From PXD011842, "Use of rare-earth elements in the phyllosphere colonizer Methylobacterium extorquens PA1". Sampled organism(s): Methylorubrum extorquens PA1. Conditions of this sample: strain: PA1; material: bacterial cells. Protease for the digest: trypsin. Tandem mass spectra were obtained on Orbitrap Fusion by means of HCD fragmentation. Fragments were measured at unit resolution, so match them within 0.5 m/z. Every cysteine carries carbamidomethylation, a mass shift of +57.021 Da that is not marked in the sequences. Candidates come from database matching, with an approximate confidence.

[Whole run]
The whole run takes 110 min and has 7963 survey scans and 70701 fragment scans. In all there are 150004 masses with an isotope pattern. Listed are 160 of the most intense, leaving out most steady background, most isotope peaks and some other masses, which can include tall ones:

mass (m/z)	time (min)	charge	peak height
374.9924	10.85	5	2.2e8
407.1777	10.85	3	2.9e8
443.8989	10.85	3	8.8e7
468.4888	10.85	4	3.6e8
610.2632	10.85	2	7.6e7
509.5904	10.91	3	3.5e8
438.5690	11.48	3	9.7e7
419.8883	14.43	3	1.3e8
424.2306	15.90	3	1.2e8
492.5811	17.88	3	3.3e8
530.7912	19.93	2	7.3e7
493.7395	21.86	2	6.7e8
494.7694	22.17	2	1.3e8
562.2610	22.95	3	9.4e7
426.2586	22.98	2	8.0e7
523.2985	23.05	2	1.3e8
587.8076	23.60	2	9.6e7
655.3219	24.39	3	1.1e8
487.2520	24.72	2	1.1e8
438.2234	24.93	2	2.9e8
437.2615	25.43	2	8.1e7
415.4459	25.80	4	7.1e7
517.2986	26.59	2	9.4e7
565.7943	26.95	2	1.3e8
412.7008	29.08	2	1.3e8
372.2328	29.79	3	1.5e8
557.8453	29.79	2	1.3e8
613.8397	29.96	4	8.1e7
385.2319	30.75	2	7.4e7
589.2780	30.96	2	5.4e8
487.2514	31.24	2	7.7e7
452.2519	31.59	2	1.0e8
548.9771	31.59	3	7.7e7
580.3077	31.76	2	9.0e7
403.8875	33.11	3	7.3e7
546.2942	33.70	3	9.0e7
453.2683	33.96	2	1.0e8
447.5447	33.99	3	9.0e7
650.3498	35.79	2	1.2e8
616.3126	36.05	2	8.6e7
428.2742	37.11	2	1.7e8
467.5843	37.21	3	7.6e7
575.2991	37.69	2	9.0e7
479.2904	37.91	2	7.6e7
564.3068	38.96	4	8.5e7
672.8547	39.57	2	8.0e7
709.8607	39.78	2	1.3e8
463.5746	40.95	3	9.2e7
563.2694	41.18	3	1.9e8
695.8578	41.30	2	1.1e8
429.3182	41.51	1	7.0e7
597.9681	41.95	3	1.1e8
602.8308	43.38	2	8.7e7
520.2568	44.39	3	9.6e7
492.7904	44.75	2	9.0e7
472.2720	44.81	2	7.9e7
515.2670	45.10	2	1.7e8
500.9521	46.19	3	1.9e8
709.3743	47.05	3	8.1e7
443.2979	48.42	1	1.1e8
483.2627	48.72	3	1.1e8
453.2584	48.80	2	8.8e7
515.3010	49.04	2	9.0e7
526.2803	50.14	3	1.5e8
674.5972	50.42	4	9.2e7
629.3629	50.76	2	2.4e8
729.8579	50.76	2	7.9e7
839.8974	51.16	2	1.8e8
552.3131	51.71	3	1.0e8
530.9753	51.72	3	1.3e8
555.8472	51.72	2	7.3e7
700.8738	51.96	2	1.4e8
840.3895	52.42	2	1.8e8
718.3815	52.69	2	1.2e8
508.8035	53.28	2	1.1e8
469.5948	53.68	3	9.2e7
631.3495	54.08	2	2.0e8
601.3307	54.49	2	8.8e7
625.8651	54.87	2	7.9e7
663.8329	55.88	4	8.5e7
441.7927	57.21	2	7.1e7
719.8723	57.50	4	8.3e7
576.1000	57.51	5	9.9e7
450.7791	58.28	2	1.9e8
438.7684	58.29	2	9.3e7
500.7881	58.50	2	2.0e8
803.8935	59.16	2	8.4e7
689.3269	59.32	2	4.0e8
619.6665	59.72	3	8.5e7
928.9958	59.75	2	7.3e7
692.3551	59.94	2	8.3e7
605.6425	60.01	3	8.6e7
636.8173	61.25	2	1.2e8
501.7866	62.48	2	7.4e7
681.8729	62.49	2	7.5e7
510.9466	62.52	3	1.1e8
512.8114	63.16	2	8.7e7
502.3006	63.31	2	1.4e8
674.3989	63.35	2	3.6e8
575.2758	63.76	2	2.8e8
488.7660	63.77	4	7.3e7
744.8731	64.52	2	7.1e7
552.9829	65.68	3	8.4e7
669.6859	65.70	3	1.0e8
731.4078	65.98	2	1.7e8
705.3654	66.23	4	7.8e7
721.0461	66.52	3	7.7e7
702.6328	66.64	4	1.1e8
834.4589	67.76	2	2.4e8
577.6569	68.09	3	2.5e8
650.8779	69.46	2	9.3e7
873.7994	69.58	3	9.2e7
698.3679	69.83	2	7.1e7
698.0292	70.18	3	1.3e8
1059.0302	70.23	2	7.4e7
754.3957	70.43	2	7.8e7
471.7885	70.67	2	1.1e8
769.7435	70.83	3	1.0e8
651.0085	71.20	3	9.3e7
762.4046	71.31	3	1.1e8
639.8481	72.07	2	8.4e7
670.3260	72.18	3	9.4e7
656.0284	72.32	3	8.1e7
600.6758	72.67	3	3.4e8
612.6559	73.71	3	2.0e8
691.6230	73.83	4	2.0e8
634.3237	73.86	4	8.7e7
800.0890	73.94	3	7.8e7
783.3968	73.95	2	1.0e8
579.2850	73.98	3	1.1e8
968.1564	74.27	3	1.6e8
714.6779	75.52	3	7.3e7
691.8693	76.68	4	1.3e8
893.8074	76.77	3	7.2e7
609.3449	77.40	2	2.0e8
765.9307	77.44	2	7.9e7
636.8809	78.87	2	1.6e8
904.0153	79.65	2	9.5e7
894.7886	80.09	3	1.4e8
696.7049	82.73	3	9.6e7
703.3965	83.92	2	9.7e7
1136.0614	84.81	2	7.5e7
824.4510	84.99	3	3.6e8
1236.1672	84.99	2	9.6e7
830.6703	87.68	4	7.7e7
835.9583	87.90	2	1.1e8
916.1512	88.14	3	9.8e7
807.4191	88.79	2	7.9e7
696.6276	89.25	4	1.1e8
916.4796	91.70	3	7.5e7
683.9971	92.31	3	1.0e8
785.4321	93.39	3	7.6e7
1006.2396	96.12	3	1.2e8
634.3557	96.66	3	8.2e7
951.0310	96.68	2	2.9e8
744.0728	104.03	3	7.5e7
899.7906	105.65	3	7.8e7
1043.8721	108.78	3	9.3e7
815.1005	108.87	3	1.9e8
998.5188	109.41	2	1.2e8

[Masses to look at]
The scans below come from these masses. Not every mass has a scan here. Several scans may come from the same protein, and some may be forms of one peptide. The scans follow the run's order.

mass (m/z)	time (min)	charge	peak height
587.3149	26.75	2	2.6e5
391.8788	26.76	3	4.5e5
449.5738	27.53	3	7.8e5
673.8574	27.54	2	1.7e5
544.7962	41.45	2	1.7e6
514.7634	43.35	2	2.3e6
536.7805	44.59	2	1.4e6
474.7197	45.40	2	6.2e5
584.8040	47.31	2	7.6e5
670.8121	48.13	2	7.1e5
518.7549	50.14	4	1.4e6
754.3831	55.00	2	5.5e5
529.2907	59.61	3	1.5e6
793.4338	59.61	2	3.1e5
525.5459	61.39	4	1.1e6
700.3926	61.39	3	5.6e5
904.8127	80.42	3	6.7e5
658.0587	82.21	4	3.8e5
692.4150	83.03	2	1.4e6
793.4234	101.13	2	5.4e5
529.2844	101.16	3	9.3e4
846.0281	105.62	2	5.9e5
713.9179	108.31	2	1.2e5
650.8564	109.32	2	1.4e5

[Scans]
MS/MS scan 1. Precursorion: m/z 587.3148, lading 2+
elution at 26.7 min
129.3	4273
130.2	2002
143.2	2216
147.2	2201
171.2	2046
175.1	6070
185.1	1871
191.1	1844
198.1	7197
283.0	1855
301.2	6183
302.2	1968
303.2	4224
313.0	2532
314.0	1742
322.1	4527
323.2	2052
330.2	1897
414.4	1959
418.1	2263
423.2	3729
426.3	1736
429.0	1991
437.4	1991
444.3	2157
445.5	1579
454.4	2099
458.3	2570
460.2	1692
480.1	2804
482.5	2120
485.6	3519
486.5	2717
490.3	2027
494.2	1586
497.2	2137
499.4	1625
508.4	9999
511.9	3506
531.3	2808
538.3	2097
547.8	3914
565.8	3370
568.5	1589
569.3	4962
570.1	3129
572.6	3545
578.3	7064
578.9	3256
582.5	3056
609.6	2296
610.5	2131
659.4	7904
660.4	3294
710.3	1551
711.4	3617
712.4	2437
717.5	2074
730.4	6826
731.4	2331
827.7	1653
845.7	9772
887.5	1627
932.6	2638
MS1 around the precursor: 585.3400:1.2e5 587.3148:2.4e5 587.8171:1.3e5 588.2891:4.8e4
Interpreted peaks:
147.2  y1 +K
303.2  y2 +R
418.1  y3 +D
531.3  y4 +L
659.4  y6 +AG
330.2  y6^2+
730.4  y7 +A
423.2  y8^2+ +D
508.4  y10^2+ +GL
444.3  b5
198.1  b3-H2O
497.2  b6-H2O
301.2  a4
578.3  parent-H2O^2+
660.4  y6 M+1
731.4  y7 M+1
Suggested sequence: GTGLDAAGLDRK
Est. probability: 0.99
Protein: a variant or close relative of Nicotinate-nucleotide--dimethylbenzimidazole phosphoribosyltransferase (cobU, A0A2N9AX16, Methylorubrum extorquens)

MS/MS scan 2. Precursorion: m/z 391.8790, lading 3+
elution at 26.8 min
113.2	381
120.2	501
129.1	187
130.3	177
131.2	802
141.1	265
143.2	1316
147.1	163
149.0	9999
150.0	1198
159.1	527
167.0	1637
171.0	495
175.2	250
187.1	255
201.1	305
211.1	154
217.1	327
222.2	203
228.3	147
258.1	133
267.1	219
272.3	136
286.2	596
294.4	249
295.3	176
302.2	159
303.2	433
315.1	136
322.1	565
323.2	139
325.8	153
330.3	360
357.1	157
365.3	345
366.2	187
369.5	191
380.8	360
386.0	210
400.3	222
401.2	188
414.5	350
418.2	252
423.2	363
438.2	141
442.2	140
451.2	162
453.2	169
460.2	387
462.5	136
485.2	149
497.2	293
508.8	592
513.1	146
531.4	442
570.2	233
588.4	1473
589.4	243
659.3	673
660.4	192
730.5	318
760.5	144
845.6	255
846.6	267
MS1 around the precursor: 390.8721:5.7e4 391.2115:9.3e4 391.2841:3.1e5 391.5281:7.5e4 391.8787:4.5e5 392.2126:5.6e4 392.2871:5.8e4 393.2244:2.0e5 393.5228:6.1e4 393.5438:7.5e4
The same neutral mass as scan 1, in a different charge state and at about the same time. The peaks in common include that scan's y2, y3, y4, y6, y6^2+, y7 and y8^2+.
Interpreted peaks:
303.2  y2 +RK
418.2  y3 +D
531.4  y4 +L
588.4  y5 +G
659.3  y6 +A
330.3  y6^2+
730.5  y7 +A
845.6  y8 +D
423.2  y8^2+
159.1  b2 +GT
286.2  y2-NH3
400.3  y3-H2O
141.1  b2-H2O
497.2  b6-H2O
131.2  a2
589.4  y5 M+1
660.4  y6 M+1
Suggested sequence: GTGLDAAGLDRK
Est. probability: 0.99
Protein: a variant or close relative of Nicotinate-nucleotide--dimethylbenzimidazole phosphoribosyltransferase (cobU, A0A2N9AX16, Methylorubrum extorquens)

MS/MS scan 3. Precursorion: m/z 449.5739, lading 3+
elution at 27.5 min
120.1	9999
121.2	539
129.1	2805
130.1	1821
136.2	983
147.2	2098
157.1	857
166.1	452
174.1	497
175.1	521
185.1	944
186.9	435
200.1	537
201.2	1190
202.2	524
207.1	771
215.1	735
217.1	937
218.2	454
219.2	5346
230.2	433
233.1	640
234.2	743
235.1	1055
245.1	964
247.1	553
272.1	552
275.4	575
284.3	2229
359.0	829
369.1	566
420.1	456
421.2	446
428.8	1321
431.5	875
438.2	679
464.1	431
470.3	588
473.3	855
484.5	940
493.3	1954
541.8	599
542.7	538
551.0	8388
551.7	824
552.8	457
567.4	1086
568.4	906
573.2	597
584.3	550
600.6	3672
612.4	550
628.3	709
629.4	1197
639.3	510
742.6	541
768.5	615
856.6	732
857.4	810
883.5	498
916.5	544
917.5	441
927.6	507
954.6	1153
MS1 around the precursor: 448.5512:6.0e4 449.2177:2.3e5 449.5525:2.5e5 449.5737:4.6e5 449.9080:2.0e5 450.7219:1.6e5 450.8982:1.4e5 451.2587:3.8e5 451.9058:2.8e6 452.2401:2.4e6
Interpreted peaks:
147.2  y1 +K
473.3  y5
629.4  y6 +R
742.6  y7 +I
856.6  y8 +N
493.3  y9^2+ +E
551.0  y10^2+ +D
600.6  y11^2+ +V
247.1  b2 +FV
129.1  y1-H2O
200.1  y2-H2O
201.2  y2-NH3
484.5  y9-H2O^2+
219.2  a2
428.8  y8^2+ or b7-H2O^2+
120.1  Imm-F
Suggested sequence: FVDENIRPASAK
Est. probability: 0.99
Protein: Radical SAM core domain-containing protein (TK0001_1463, A0A2N9AL29, Methylorubrum extorquens)

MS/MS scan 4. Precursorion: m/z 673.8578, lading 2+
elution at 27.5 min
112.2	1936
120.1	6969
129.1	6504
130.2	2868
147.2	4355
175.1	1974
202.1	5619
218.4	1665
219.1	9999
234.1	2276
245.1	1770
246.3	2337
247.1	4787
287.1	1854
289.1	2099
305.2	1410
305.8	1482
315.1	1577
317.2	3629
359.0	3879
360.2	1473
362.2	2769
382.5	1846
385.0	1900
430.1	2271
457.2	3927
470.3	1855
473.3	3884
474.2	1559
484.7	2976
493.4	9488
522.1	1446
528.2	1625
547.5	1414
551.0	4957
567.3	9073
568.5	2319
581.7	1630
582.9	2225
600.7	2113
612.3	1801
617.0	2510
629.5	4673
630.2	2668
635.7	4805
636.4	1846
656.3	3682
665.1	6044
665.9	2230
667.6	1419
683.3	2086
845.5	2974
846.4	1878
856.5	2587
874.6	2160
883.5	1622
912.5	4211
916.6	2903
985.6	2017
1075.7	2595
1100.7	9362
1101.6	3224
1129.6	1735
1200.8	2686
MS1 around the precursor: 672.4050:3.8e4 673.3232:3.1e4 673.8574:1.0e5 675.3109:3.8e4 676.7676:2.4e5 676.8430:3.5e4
The same neutral mass as scan 3, in a different charge state and at about the same time. The peaks in common include that scan's b2, y1, y5, y6, y9^2+ and y10^2+.
Interpreted peaks:
147.2  y1 +K
305.2  y3 +SA
473.3  y5 +PA
629.5  y6 +R
985.6  y9 +ENI
493.4  y9^2+
1100.7  y10 +D
551.0  y10^2+
247.1  b2 +FV
362.2  b3 +D
874.6  b7
1129.6  b10 +PAS
129.1  y1-H2O
219.1  a2
856.5  y8 or b7-H2O
665.1  parent-H2O^2+
474.2  y5 M+1
1101.6  y10 M+1
Suggested sequence: FVDENIRPASAK
Est. probability: 0.99
Protein: Radical SAM core domain-containing protein (TK0001_1463, A0A2N9AL29, Methylorubrum extorquens)

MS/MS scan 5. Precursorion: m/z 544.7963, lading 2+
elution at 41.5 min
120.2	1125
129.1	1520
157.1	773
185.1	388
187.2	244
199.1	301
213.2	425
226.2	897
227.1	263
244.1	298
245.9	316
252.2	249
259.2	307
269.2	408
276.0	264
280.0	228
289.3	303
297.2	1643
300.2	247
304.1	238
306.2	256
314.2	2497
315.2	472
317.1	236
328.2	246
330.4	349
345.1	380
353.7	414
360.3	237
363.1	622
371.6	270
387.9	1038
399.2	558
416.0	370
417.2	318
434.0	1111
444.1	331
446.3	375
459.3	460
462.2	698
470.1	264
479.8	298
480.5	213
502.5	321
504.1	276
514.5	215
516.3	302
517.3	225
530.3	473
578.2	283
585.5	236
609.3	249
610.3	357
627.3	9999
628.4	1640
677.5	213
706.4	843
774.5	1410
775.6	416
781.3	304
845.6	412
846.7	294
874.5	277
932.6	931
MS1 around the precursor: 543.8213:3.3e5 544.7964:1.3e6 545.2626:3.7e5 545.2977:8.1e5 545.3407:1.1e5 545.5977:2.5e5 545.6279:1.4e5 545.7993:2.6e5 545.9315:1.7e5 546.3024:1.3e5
Interpreted peaks:
289.3  y2 +NR
459.3  y4 +AV
530.3  y5 +A
627.3  y6 +P
314.2  y6^2+
774.5  y7 +F
387.9  y7^2+
932.6  y9 +SA
244.1  b3 +GVS
315.2  b4 +A
462.2  b5 +F
610.3  y6-NH3
226.2  b3-H2O
297.2  b4-H2O
129.1  a2
120.2  Imm-F
628.4  y6 M+1
775.6  y7 M+1
Suggested sequence: GVSAFPAAVNR
Est. probability: 0.99
Protein: Nicotinate-nucleotide--dimethylbenzimidazole phosphoribosyltransferase (cobU, A0A2N9AX16, Methylorubrum extorquens)

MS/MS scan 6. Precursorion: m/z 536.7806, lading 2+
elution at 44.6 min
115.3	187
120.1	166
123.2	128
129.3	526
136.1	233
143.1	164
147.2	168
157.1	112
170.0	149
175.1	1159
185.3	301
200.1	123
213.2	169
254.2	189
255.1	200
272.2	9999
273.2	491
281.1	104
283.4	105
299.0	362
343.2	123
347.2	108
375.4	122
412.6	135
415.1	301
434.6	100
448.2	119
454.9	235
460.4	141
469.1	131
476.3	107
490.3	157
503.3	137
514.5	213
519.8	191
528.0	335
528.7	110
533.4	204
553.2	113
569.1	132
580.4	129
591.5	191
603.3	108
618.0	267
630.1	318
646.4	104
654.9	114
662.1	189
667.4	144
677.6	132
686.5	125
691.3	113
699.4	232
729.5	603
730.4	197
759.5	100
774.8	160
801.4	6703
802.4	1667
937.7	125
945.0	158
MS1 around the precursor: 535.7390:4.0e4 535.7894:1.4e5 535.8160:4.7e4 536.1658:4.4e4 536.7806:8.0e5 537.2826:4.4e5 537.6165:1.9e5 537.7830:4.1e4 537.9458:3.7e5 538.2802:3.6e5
Interpreted peaks:
175.1  y1 +R
801.4  y7
272.2  b3 +AAE
255.1  b3-NH3
802.4  y7 M+1
Suggested sequence: AAEAAAQRER
Est. probability: 0.40
Protein: Radical SAM core domain-containing protein (TK0001_1463, A0A2N9AL29, Methylorubrum extorquens), if the peptide is right

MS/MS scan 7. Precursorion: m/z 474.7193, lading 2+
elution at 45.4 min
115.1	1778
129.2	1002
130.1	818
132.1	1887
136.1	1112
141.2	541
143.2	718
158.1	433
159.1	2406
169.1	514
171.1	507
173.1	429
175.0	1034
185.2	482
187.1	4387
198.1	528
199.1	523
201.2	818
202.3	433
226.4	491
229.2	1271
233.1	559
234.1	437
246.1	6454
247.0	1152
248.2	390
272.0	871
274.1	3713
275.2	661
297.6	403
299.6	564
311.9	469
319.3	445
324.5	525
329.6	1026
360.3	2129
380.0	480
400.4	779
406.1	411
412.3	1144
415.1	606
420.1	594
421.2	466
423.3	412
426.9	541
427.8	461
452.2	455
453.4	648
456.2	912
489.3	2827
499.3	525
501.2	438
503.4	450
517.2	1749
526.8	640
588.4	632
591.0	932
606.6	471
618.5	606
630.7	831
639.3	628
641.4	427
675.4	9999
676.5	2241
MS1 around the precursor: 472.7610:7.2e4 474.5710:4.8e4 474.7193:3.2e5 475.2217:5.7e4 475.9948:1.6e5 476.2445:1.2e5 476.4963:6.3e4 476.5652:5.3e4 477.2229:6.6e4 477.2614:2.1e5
Interpreted peaks:
175.0  y1 +R
360.3  y3 +NA
489.3  y4 +E
675.4  y5 +W
274.1  b2 +SW
158.1  y1-NH3
229.2  y2-NH3
246.1  y2 or a2
159.1  Imm-W
676.5  y5 M+1
Suggested sequence: SWWENAR
Est. probability: 0.98
Protein: Radical SAM core domain-containing protein (TK0001_1463, A0A2N9AL29, Methylorubrum extorquens)

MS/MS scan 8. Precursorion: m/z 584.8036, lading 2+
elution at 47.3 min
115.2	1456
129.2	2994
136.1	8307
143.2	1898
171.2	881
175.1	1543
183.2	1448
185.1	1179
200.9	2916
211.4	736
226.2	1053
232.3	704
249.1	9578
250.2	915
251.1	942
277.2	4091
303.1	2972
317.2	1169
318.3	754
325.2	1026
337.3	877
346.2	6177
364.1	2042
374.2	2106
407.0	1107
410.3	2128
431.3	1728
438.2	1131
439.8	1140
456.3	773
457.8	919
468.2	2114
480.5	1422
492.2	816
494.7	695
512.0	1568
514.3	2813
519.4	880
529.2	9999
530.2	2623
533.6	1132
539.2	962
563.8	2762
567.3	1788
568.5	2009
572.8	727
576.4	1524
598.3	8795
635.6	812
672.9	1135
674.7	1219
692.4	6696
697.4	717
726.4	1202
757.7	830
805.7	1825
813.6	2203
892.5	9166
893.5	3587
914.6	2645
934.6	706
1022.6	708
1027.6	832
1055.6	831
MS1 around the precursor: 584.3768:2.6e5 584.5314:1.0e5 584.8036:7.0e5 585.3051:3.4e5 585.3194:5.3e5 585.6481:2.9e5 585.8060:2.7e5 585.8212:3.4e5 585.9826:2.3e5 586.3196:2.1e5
Interpreted peaks:
175.1  y1 +R
303.1  y2 +Q
529.2  y4 +PE
692.4  y5 +Y
805.7  y6 +L
892.5  y7 +S
1055.6  y8 +Y
277.2  b2 +IY
364.1  b3 +S
346.2  b3-H2O
249.1  a2
136.1  Imm-Y
530.2  y4 M+1
893.5  y7 M+1
Suggested sequence: IYSLYPEQR
Est. probability: 0.99
Protein: Phosphate ABC transporter ATP-binding protein (pstB, A0A1S1P803, Methylorubrum extorquens)

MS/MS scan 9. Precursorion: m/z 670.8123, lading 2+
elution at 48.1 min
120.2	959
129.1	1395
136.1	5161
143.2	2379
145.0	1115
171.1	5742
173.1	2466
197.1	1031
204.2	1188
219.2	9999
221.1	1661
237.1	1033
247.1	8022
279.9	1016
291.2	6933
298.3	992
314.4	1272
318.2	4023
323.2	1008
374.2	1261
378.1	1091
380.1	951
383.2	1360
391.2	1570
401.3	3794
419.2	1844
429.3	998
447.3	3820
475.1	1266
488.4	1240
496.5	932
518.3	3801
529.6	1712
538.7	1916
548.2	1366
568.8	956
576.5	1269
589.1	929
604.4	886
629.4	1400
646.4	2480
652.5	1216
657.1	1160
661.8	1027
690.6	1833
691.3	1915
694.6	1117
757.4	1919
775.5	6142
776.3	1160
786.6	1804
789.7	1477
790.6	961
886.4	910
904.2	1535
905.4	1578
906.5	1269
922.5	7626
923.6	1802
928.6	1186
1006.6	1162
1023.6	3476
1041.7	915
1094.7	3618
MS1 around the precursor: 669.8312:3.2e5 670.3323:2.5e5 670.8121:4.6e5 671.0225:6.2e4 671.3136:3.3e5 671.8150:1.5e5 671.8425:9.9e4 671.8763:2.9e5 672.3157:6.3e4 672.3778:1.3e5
Interpreted peaks:
204.2  y2 +GK
291.2  y3 +S
447.3  y5 +GV
518.3  y6 +A
646.4  y7 +Q
775.5  y8 +E
922.5  y9 +F
1023.6  y10 +T
1094.7  y11 +A
247.1  b2 +DM
318.2  b3 +A
419.2  b4 +T
129.1  y1-H2O
429.3  y5-H2O
629.4  y7-NH3
757.4  y8-H2O
401.3  b4-H2O
548.2  b5-H2O
219.2  a2
391.2  a4
661.8  parent-H2O^2+
120.2  Imm-F
776.3  y8 M+1
923.6  y9 M+1
Suggested sequence: DMATFEQAGVSGK
Est. probability: 0.99
Protein: Nicotinate-nucleotide--dimethylbenzimidazole phosphoribosyltransferase (cobU, A0A2N9AX16, Methylorubrum extorquens)

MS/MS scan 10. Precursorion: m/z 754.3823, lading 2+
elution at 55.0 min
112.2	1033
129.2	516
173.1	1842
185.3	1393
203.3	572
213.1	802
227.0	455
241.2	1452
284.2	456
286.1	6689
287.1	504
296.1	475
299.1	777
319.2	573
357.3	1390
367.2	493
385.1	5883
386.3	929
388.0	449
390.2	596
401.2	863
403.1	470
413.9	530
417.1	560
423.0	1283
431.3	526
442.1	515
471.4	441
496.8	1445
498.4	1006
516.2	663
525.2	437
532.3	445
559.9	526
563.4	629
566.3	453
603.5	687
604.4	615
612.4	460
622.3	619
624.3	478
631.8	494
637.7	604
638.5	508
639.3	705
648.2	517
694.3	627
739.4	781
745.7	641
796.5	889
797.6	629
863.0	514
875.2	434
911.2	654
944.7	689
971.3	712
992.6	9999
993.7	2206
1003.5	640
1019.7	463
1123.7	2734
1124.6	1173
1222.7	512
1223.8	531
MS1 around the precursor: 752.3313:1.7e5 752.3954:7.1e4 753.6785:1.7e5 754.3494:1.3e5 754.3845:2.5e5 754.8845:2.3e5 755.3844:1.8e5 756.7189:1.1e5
Interpreted peaks:
390.2  y4
796.5  y7 +YNE
992.6  y9 +PV
496.8  y9^2+
1123.7  y10 +M
1222.7  y11 +V
173.1  b2 +TA
286.1  b3 +I
385.1  b4 +V
516.2  b5 +M
367.2  b4-H2O
498.4  b5-H2O
694.3  b7-H2O
357.3  a4
386.3  b4 M+1
993.7  y9 M+1
1124.6  y10 M+1
Suggested sequence: TAIVMPVYNEGSAR
Est. probability: 0.99
Protein: Glucans biosynthesis glucosyltransferase H (TK0001_1867, A0A2N9AMA7, Methylorubrum extorquens)

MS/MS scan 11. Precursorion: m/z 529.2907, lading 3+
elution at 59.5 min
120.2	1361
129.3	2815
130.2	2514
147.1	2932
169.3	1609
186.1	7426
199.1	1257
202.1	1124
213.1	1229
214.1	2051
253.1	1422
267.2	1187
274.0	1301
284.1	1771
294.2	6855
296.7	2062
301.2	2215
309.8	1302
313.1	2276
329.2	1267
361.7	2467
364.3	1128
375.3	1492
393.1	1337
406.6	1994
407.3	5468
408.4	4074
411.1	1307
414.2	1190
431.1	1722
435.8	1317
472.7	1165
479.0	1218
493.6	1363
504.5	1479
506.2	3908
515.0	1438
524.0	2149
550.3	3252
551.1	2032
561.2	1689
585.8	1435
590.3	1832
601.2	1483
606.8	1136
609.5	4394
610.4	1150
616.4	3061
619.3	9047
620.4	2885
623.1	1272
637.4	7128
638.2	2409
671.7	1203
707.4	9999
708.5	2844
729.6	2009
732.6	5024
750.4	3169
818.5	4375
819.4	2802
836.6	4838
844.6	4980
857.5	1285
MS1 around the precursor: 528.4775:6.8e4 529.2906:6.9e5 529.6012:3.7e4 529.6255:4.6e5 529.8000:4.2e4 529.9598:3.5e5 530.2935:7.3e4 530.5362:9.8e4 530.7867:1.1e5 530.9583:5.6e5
Interpreted peaks:
147.1  y1 +K
294.2  y2 +F
407.3  y3 +L
506.2  y4 +V
620.4  y5 +N
707.4  y6 +S
364.3  b3 +LLH
550.3  b5 +DA
637.4  b6 +S
750.4  b7 +L
590.3  b11^2+
619.3  b6-H2O
199.1  a2
120.2  Imm-F
638.2  b6 M+1
708.5  y6 M+1
Suggested sequence: LLHDASLESNVLFK
Est. probability: 0.99
Protein: Radical SAM core domain-containing protein (TK0001_1463, A0A2N9AL29, Methylorubrum extorquens)

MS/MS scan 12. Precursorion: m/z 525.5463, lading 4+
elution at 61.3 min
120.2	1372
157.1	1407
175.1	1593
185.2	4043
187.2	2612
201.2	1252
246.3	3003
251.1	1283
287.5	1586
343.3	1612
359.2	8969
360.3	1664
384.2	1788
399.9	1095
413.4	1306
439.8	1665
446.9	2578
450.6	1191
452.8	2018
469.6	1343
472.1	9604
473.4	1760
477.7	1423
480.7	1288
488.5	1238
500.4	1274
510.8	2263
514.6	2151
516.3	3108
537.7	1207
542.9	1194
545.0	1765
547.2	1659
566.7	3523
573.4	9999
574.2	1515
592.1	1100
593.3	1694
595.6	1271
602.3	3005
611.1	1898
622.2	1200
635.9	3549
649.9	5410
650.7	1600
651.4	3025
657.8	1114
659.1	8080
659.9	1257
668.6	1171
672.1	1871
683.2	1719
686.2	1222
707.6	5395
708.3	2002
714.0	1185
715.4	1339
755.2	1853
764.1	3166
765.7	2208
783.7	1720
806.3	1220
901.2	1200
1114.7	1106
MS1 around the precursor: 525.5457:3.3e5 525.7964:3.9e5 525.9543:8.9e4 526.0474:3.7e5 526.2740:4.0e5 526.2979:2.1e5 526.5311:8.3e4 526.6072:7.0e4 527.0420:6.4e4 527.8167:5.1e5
Interpreted peaks:
175.1  y1 +R
246.3  y2 +A
359.2  y3 +L
573.4  y5 +TI
287.5  y5^2+
783.7  y7 +PL
185.2  b2 +LA
413.4  b4 +LD
651.4  b6 +TH
516.3  b9^2+ +KDH
659.1  b12^2+ +LGD
707.6  b13^2+ +P
472.1  b13^3+
764.1  b14^2+ +L
649.9  b12-H2O^2+
755.2  b14-H2O^2+
157.1  y1-H2O or a2
360.3  y3 M+1
574.2  y5 M+1
Suggested sequence: LALDTHKDHLGDPLTILAR
Est. probability: 0.99
Protein: Nicotinate-nucleotide--dimethylbenzimidazole phosphoribosyltransferase (cobU, A0A2N9AX16, Methylorubrum extorquens)

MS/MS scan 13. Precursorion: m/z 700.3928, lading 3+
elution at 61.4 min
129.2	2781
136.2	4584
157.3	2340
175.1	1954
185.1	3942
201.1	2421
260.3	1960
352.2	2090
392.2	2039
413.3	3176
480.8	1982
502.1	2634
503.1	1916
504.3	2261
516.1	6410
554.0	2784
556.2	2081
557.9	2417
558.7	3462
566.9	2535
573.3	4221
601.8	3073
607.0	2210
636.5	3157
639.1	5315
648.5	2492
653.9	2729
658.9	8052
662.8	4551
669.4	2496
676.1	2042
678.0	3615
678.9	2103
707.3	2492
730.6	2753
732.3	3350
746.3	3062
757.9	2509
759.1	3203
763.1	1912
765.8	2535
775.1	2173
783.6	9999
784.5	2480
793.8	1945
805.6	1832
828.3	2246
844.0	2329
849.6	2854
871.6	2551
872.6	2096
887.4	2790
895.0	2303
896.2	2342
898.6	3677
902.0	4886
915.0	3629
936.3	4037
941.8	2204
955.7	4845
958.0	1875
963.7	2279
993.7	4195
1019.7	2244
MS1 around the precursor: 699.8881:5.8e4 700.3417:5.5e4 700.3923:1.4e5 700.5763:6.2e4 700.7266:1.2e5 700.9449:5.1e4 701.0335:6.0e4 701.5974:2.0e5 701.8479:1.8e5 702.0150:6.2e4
The same neutral mass as scan 12, in a different charge state and at about the same time. Recurring here: scan 12's b2, b4, b9^2+, b12^2+, b13^2+, y1 and y7.
Interpreted peaks:
175.1  y1 +R
783.6  y7
898.6  y8 +D
955.7  y9 +G
793.8  y14^2+
844.0  y15^2+ +T
902.0  y16^2+ +D
958.0  y17^2+ +L
639.1  y17^3+
993.7  y18^2+ +A
662.8  y18^3+
185.1  b2 +LA
413.3  b4 +LD
516.1  b9^2+
658.9  b12^2+ +LGD
707.3  b13^2+ +P
669.4  y6-NH3
805.6  b15-H2O^2+
573.3  y5 or b10^2+
601.8  b11^2+ or y16^3+
784.5  y7 M+1
Suggested sequence: LALDTHKDHLGDPLTILAR
Est. probability: 0.99
Protein: Nicotinate-nucleotide--dimethylbenzimidazole phosphoribosyltransferase (cobU, A0A2N9AX16, Methylorubrum extorquens)

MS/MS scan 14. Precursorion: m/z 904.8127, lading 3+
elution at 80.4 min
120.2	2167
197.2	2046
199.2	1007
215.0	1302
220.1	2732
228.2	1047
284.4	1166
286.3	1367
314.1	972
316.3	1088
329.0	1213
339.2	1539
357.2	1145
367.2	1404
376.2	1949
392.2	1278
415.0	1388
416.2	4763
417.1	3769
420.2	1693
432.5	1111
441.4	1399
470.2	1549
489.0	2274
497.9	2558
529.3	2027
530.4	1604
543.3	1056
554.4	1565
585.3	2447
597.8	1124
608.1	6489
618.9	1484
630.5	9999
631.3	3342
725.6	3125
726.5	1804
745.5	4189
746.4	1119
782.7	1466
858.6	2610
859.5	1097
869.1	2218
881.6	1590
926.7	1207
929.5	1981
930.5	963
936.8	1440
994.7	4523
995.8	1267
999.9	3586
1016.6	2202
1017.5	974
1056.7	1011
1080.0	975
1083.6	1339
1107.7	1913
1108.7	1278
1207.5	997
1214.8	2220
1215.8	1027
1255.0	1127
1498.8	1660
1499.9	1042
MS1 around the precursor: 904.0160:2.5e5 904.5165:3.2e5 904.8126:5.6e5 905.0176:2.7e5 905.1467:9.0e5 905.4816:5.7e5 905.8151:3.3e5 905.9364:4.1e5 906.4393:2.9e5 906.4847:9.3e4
Interpreted peaks:
420.2  y4
630.5  y6 +PI
745.5  y7 +D
858.6  y8 +L
929.5  y9 +A
1016.6  y10 +S
1214.8  y12 +PT
608.1  y12^2+
881.6  b8
441.4  b8^2+
994.7  b9 +I
497.9  b9^2+
1107.7  b10 +L
554.4  b10^2+
1498.8  b13 +FDE
120.2  Imm-F
746.4  y7 M+1
859.5  y8 M+1
930.5  y9 M+1
995.8  b9 M+1
1017.5  y10 M+1
1108.7  b10 M+1
1215.8  y12 M+1
1499.9  b13 M+1
Suggested sequence: TVAQRPEVILFDEPTSALDPISTGR
Est. probability: 0.99
Protein: Phosphate ABC transporter ATP-binding protein (pstB, A0A1S1P803, Methylorubrum extorquens)

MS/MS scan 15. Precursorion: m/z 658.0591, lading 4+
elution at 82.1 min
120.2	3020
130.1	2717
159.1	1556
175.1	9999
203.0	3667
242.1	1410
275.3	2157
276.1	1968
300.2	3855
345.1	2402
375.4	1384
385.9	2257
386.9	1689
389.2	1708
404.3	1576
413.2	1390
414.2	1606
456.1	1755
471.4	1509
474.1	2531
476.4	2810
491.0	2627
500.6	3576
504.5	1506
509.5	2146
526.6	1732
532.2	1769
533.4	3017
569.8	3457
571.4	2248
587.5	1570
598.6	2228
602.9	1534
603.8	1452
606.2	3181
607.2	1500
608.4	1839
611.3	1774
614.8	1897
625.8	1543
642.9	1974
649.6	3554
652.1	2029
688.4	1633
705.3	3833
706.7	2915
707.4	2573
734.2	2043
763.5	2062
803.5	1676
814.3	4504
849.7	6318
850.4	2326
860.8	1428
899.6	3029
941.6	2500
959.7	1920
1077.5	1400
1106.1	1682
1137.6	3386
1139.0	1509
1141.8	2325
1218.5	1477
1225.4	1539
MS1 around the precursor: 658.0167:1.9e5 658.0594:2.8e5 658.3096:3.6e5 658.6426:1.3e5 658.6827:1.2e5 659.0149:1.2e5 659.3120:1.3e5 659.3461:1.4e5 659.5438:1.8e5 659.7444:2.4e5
Interpreted peaks: none
Suggested sequence: unknown

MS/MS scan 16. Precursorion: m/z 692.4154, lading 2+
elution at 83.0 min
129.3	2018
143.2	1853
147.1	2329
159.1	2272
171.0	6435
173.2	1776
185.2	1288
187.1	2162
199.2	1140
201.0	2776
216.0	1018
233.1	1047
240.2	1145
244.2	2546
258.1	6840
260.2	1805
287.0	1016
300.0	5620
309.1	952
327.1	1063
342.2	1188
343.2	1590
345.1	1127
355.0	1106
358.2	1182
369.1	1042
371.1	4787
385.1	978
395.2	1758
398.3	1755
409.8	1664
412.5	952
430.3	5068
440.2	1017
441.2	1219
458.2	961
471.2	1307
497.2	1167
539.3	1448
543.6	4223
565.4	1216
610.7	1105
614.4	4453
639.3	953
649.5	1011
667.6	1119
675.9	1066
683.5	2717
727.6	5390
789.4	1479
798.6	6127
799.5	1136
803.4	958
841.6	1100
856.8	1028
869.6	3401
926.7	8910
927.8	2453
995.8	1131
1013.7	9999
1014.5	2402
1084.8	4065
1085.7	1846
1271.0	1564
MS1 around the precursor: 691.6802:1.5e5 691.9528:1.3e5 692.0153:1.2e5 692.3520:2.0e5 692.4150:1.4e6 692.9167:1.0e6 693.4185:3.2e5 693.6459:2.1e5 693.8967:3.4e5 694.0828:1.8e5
Interpreted peaks:
147.1  y1 +K
260.2  y2 +L
430.3  y4 +GL
543.6  y5 +L
614.4  y6 +A
727.6  y7 +L
798.6  y8 +A
869.6  y9 +A
926.7  y10 +G
1013.7  y11 +S
1084.8  y12 +A
1271.0  y14 +GE
171.0  b2 +LG
300.0  b3 +E
371.1  b4 +A
458.2  b5 +S
841.6  b10
440.2  b5-H2O
497.2  b6-H2O
639.3  b8-H2O
143.2  a2
343.2  a4
683.5  parent-H2O^2+
799.5  y8 M+1
927.8  y10 M+1
1014.5  y11 M+1
1085.7  y12 M+1
Suggested sequence: LGEASGAALALGLLK
Est. probability: 0.99
Protein: Nicotinate-nucleotide--dimethylbenzimidazole phosphoribosyltransferase (cobU, A0A2N9AX16, Methylorubrum extorquens)

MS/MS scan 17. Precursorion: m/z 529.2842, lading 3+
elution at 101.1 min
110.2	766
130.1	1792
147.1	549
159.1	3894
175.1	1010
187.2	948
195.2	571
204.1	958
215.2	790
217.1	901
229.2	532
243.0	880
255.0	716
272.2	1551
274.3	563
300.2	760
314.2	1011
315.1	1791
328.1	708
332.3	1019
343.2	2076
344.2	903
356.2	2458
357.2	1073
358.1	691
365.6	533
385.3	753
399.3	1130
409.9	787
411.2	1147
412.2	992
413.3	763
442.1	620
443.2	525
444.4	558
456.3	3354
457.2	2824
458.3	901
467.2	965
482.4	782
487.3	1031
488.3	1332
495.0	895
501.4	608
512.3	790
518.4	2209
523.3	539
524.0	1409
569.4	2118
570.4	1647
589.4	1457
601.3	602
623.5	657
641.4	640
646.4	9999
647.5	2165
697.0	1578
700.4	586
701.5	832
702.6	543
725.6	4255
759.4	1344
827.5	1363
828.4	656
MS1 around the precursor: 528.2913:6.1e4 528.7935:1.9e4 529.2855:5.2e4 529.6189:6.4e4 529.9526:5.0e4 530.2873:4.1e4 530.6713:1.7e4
Interpreted peaks:
147.1  y1 +K
204.1  y2 +G
332.3  y3 +Q
518.4  y4 +W
589.4  y5 +A
646.4  y6 +G
759.4  y7 +L
300.2  b3 +LEG
512.3  b5 +LV
641.4  b6 +E
827.5  b7 +W
130.1  y1-NH3
187.2  y2-NH3
501.4  y4-NH3
623.5  b6-H2O
215.2  a2
272.2  a3
385.3  a4
159.1  Imm-W
647.5  y6 M+1
828.4  b7 M+1
Suggested sequence: LEGLVEWLGAWQGK
Est. probability: 0.99
Protein: Nicotinate-nucleotide--dimethylbenzimidazole phosphoribosyltransferase (cobU, A0A2N9AX16, Methylorubrum extorquens)

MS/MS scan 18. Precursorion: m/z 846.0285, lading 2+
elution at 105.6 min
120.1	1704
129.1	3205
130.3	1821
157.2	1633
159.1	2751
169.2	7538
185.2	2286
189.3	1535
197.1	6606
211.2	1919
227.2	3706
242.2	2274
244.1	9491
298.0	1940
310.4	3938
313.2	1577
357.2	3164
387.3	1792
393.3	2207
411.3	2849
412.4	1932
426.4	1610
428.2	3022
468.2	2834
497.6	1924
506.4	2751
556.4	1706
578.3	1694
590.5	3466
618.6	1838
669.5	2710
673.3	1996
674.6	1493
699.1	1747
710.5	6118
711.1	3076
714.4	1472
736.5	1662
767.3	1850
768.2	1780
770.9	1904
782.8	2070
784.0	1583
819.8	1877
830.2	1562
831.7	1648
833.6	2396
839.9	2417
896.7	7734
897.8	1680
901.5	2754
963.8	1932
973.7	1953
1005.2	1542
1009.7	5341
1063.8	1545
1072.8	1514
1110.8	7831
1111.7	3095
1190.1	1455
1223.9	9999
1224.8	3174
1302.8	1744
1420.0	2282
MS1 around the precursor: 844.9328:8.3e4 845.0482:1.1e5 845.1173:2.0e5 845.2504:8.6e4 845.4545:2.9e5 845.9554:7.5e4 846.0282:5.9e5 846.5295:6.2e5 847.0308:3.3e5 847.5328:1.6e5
Interpreted peaks:
357.2  y3 +LPK
428.2  y4 +A
556.4  y5 +Q
669.5  y6 +L
782.8  y7 +L
896.7  y8 +N
1009.7  y9 +I
1110.8  y10 +T
1223.9  y11 +L
1420.0  y13 +PV
710.5  y13^2+
767.3  y14^2+ +I
159.1  b2 +SA
468.2  b5 +IPV
129.1  y1-H2O
411.3  y4-NH3
244.1  y2 or a3
897.8  y8 M+1
1111.7  y10 M+1
1224.8  y11 M+1
Suggested sequence: SAIPVLTINLLQALPK
Est. probability: 0.99
Protein: Radical SAM core domain-containing protein (TK0001_1463, A0A2N9AL29, Methylorubrum extorquens)

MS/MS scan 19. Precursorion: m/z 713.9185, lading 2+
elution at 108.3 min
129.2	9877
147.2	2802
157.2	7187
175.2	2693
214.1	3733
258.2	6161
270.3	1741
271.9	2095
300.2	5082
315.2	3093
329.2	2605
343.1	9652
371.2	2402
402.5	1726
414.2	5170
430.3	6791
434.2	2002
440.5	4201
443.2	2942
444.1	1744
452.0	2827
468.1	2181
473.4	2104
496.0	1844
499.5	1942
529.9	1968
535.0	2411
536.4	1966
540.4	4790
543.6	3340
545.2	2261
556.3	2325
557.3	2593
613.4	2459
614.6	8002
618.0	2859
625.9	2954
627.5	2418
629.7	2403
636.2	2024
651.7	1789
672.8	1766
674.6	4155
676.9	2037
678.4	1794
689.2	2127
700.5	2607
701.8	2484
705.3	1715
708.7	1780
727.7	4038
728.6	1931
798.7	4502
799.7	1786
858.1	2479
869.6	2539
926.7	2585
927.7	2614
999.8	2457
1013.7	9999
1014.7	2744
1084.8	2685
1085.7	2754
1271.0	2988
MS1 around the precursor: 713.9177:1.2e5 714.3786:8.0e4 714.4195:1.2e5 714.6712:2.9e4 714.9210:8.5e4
Compared with scan 16, the neutral mass is about 43.01 Da heavier. The peaks in common include scan 16's y6, y7, y8, y9, y10, y11, y12 and y14. Moved by the same mass: that scan's b2 to 214.1, b3 to 343.1, b4 to 414.2.
Interpreted peaks:
147.2  y1 +K
430.3  y4 +GLL
543.6  y5 +L
614.6  y6 +A
727.7  y7 +L
798.7  y8 +A
869.6  y9 +A
926.7  y10 +G
1013.7  y11 +S
1084.8  y12 +A
1271.0  y14 +GE
636.2  y14^2+
157.2  b1 +[Carbamyl]-L
214.1  b2 +G
343.1  b3 +E
414.2  b4 +A
700.5  b8
540.4  b6-H2O
129.2  a1
315.2  a3
473.4  a5
705.3  parent-H2O^2+
728.6  y7 M+1
799.7  y8 M+1
1014.7  y11 M+1
Suggested sequence: [Carbamyl]-LGEASGAALALGLLK
Est. probability: 0.90
Protein: Nicotinate-nucleotide--dimethylbenzimidazole phosphoribosyltransferase (cobU, A0A2N9AX16, Methylorubrum extorquens)

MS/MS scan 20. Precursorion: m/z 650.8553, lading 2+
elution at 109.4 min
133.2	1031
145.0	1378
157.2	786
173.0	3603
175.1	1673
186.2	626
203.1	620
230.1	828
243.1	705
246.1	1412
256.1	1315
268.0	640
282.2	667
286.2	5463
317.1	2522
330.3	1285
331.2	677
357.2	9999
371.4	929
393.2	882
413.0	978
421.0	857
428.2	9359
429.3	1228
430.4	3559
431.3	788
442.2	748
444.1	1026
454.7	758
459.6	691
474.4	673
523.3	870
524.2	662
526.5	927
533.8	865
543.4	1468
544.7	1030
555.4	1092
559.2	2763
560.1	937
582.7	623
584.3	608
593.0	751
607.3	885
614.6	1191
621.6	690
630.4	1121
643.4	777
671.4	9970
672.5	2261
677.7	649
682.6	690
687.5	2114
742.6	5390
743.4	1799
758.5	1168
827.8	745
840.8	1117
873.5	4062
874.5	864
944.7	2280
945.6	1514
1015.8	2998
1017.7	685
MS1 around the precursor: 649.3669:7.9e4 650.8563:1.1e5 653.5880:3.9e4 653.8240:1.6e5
Interpreted peaks:
175.1  y1 +R
246.1  y2 +A
317.1  y3 +A
430.4  y4 +L
543.4  y5 +I
614.6  y6 +A
671.4  y7 +G
742.6  y8 +A
873.5  y9 +M
944.7  y10 +A
1015.8  y11 +A
173.0  b1 +[Carbamyl]-E
286.2  b2 +I
357.2  b3 +A
428.2  b4 +A
559.2  b5 +M
630.4  b6 +A
687.5  b7 +G
758.5  b8 +A
157.2  y1-H2O
268.0  b2-H2O
145.0  a1
429.3  b4 M+1
431.3  y4 M+1
560.1  b5 M+1
672.5  y7 M+1
743.4  y8 M+1
874.5  y9 M+1
945.6  y10 M+1
Suggested sequence: [Carbamyl]-EIAAMAGAILAAR
Est. probability: 0.90
Protein: Nicotinate-nucleotide--dimethylbenzimidazole phosphoribosyltransferase (cobU, A0A2N9AX16, Methylorubrum extorquens)

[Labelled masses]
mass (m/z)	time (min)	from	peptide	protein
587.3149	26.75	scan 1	GTGLDAAGLDRK	a variant or close relative of cobU
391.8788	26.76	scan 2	GTGLDAAGLDRK	a variant or close relative of cobU
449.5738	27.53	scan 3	FVDENIRPASAK	Radical SAM core domain-containing protein (A0A2N9AL29)
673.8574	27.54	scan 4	FVDENIRPASAK	Radical SAM core domain-containing protein (A0A2N9AL29)
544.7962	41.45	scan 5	GVSAFPAAVNR	cobU
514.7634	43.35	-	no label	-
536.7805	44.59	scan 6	AAEAAAQRER (only a guess)	Radical SAM core domain-containing protein (A0A2N9AL29), if the peptide is right
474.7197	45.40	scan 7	SWWENAR	Radical SAM core domain-containing protein (A0A2N9AL29)
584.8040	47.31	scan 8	IYSLYPEQR	pstB
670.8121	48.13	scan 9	DMATFEQAGVSGK	cobU
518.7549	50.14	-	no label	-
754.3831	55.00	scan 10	TAIVMPVYNEGSAR	Glucans biosynthesis glucosyltransferase H (A0A2N9AMA7)
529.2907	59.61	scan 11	LLHDASLESNVLFK	Radical SAM core domain-containing protein (A0A2N9AL29)
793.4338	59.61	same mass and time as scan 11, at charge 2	LLHDASLESNVLFK	Radical SAM core domain-containing protein (A0A2N9AL29)
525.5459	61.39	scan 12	LALDTHKDHLGDPLTILAR	cobU
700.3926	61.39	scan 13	LALDTHKDHLGDPLTILAR	cobU
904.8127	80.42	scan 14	TVAQRPEVILFDEPTSALDPISTGR	pstB
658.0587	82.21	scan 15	no label	-
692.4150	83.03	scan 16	LGEASGAALALGLLK	cobU
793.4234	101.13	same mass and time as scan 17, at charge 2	LEGLVEWLGAWQGK	cobU
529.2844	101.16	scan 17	LEGLVEWLGAWQGK	cobU
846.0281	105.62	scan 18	SAIPVLTINLLQALPK	Radical SAM core domain-containing protein (A0A2N9AL29)
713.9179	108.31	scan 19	[Carbamyl]-LGEASGAALALGLLK	cobU
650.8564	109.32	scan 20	[Carbamyl]-EIAAMAGAILAAR	cobU

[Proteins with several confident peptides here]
- Scans 1, 2, 5, 9, 12, 13, 16, 17, 19 and 20: 7 peptides of Nicotinate-nucleotide--dimethylbenzimidazole phosphoribosyltransferase (cobU, A0A2N9AX16, Methylorubrum extorquens) or of its close relatives.
- Scans 3, 4, 7, 11 and 18: 4 peptides of Radical SAM core domain-containing protein (TK0001_1463, A0A2N9AL29, Methylorubrum extorquens). These scans cover residues 61-72, 357-372, 385-398 and 531-537 of its 547 residues. Scan 6 may belong here too.
- Scans 8 and 14: 2 peptides of Phosphate ABC transporter ATP-binding protein (pstB, A0A1S1P803, Methylorubrum extorquens). These scans cover residues 73-81 and 181-205 of its 271 residues.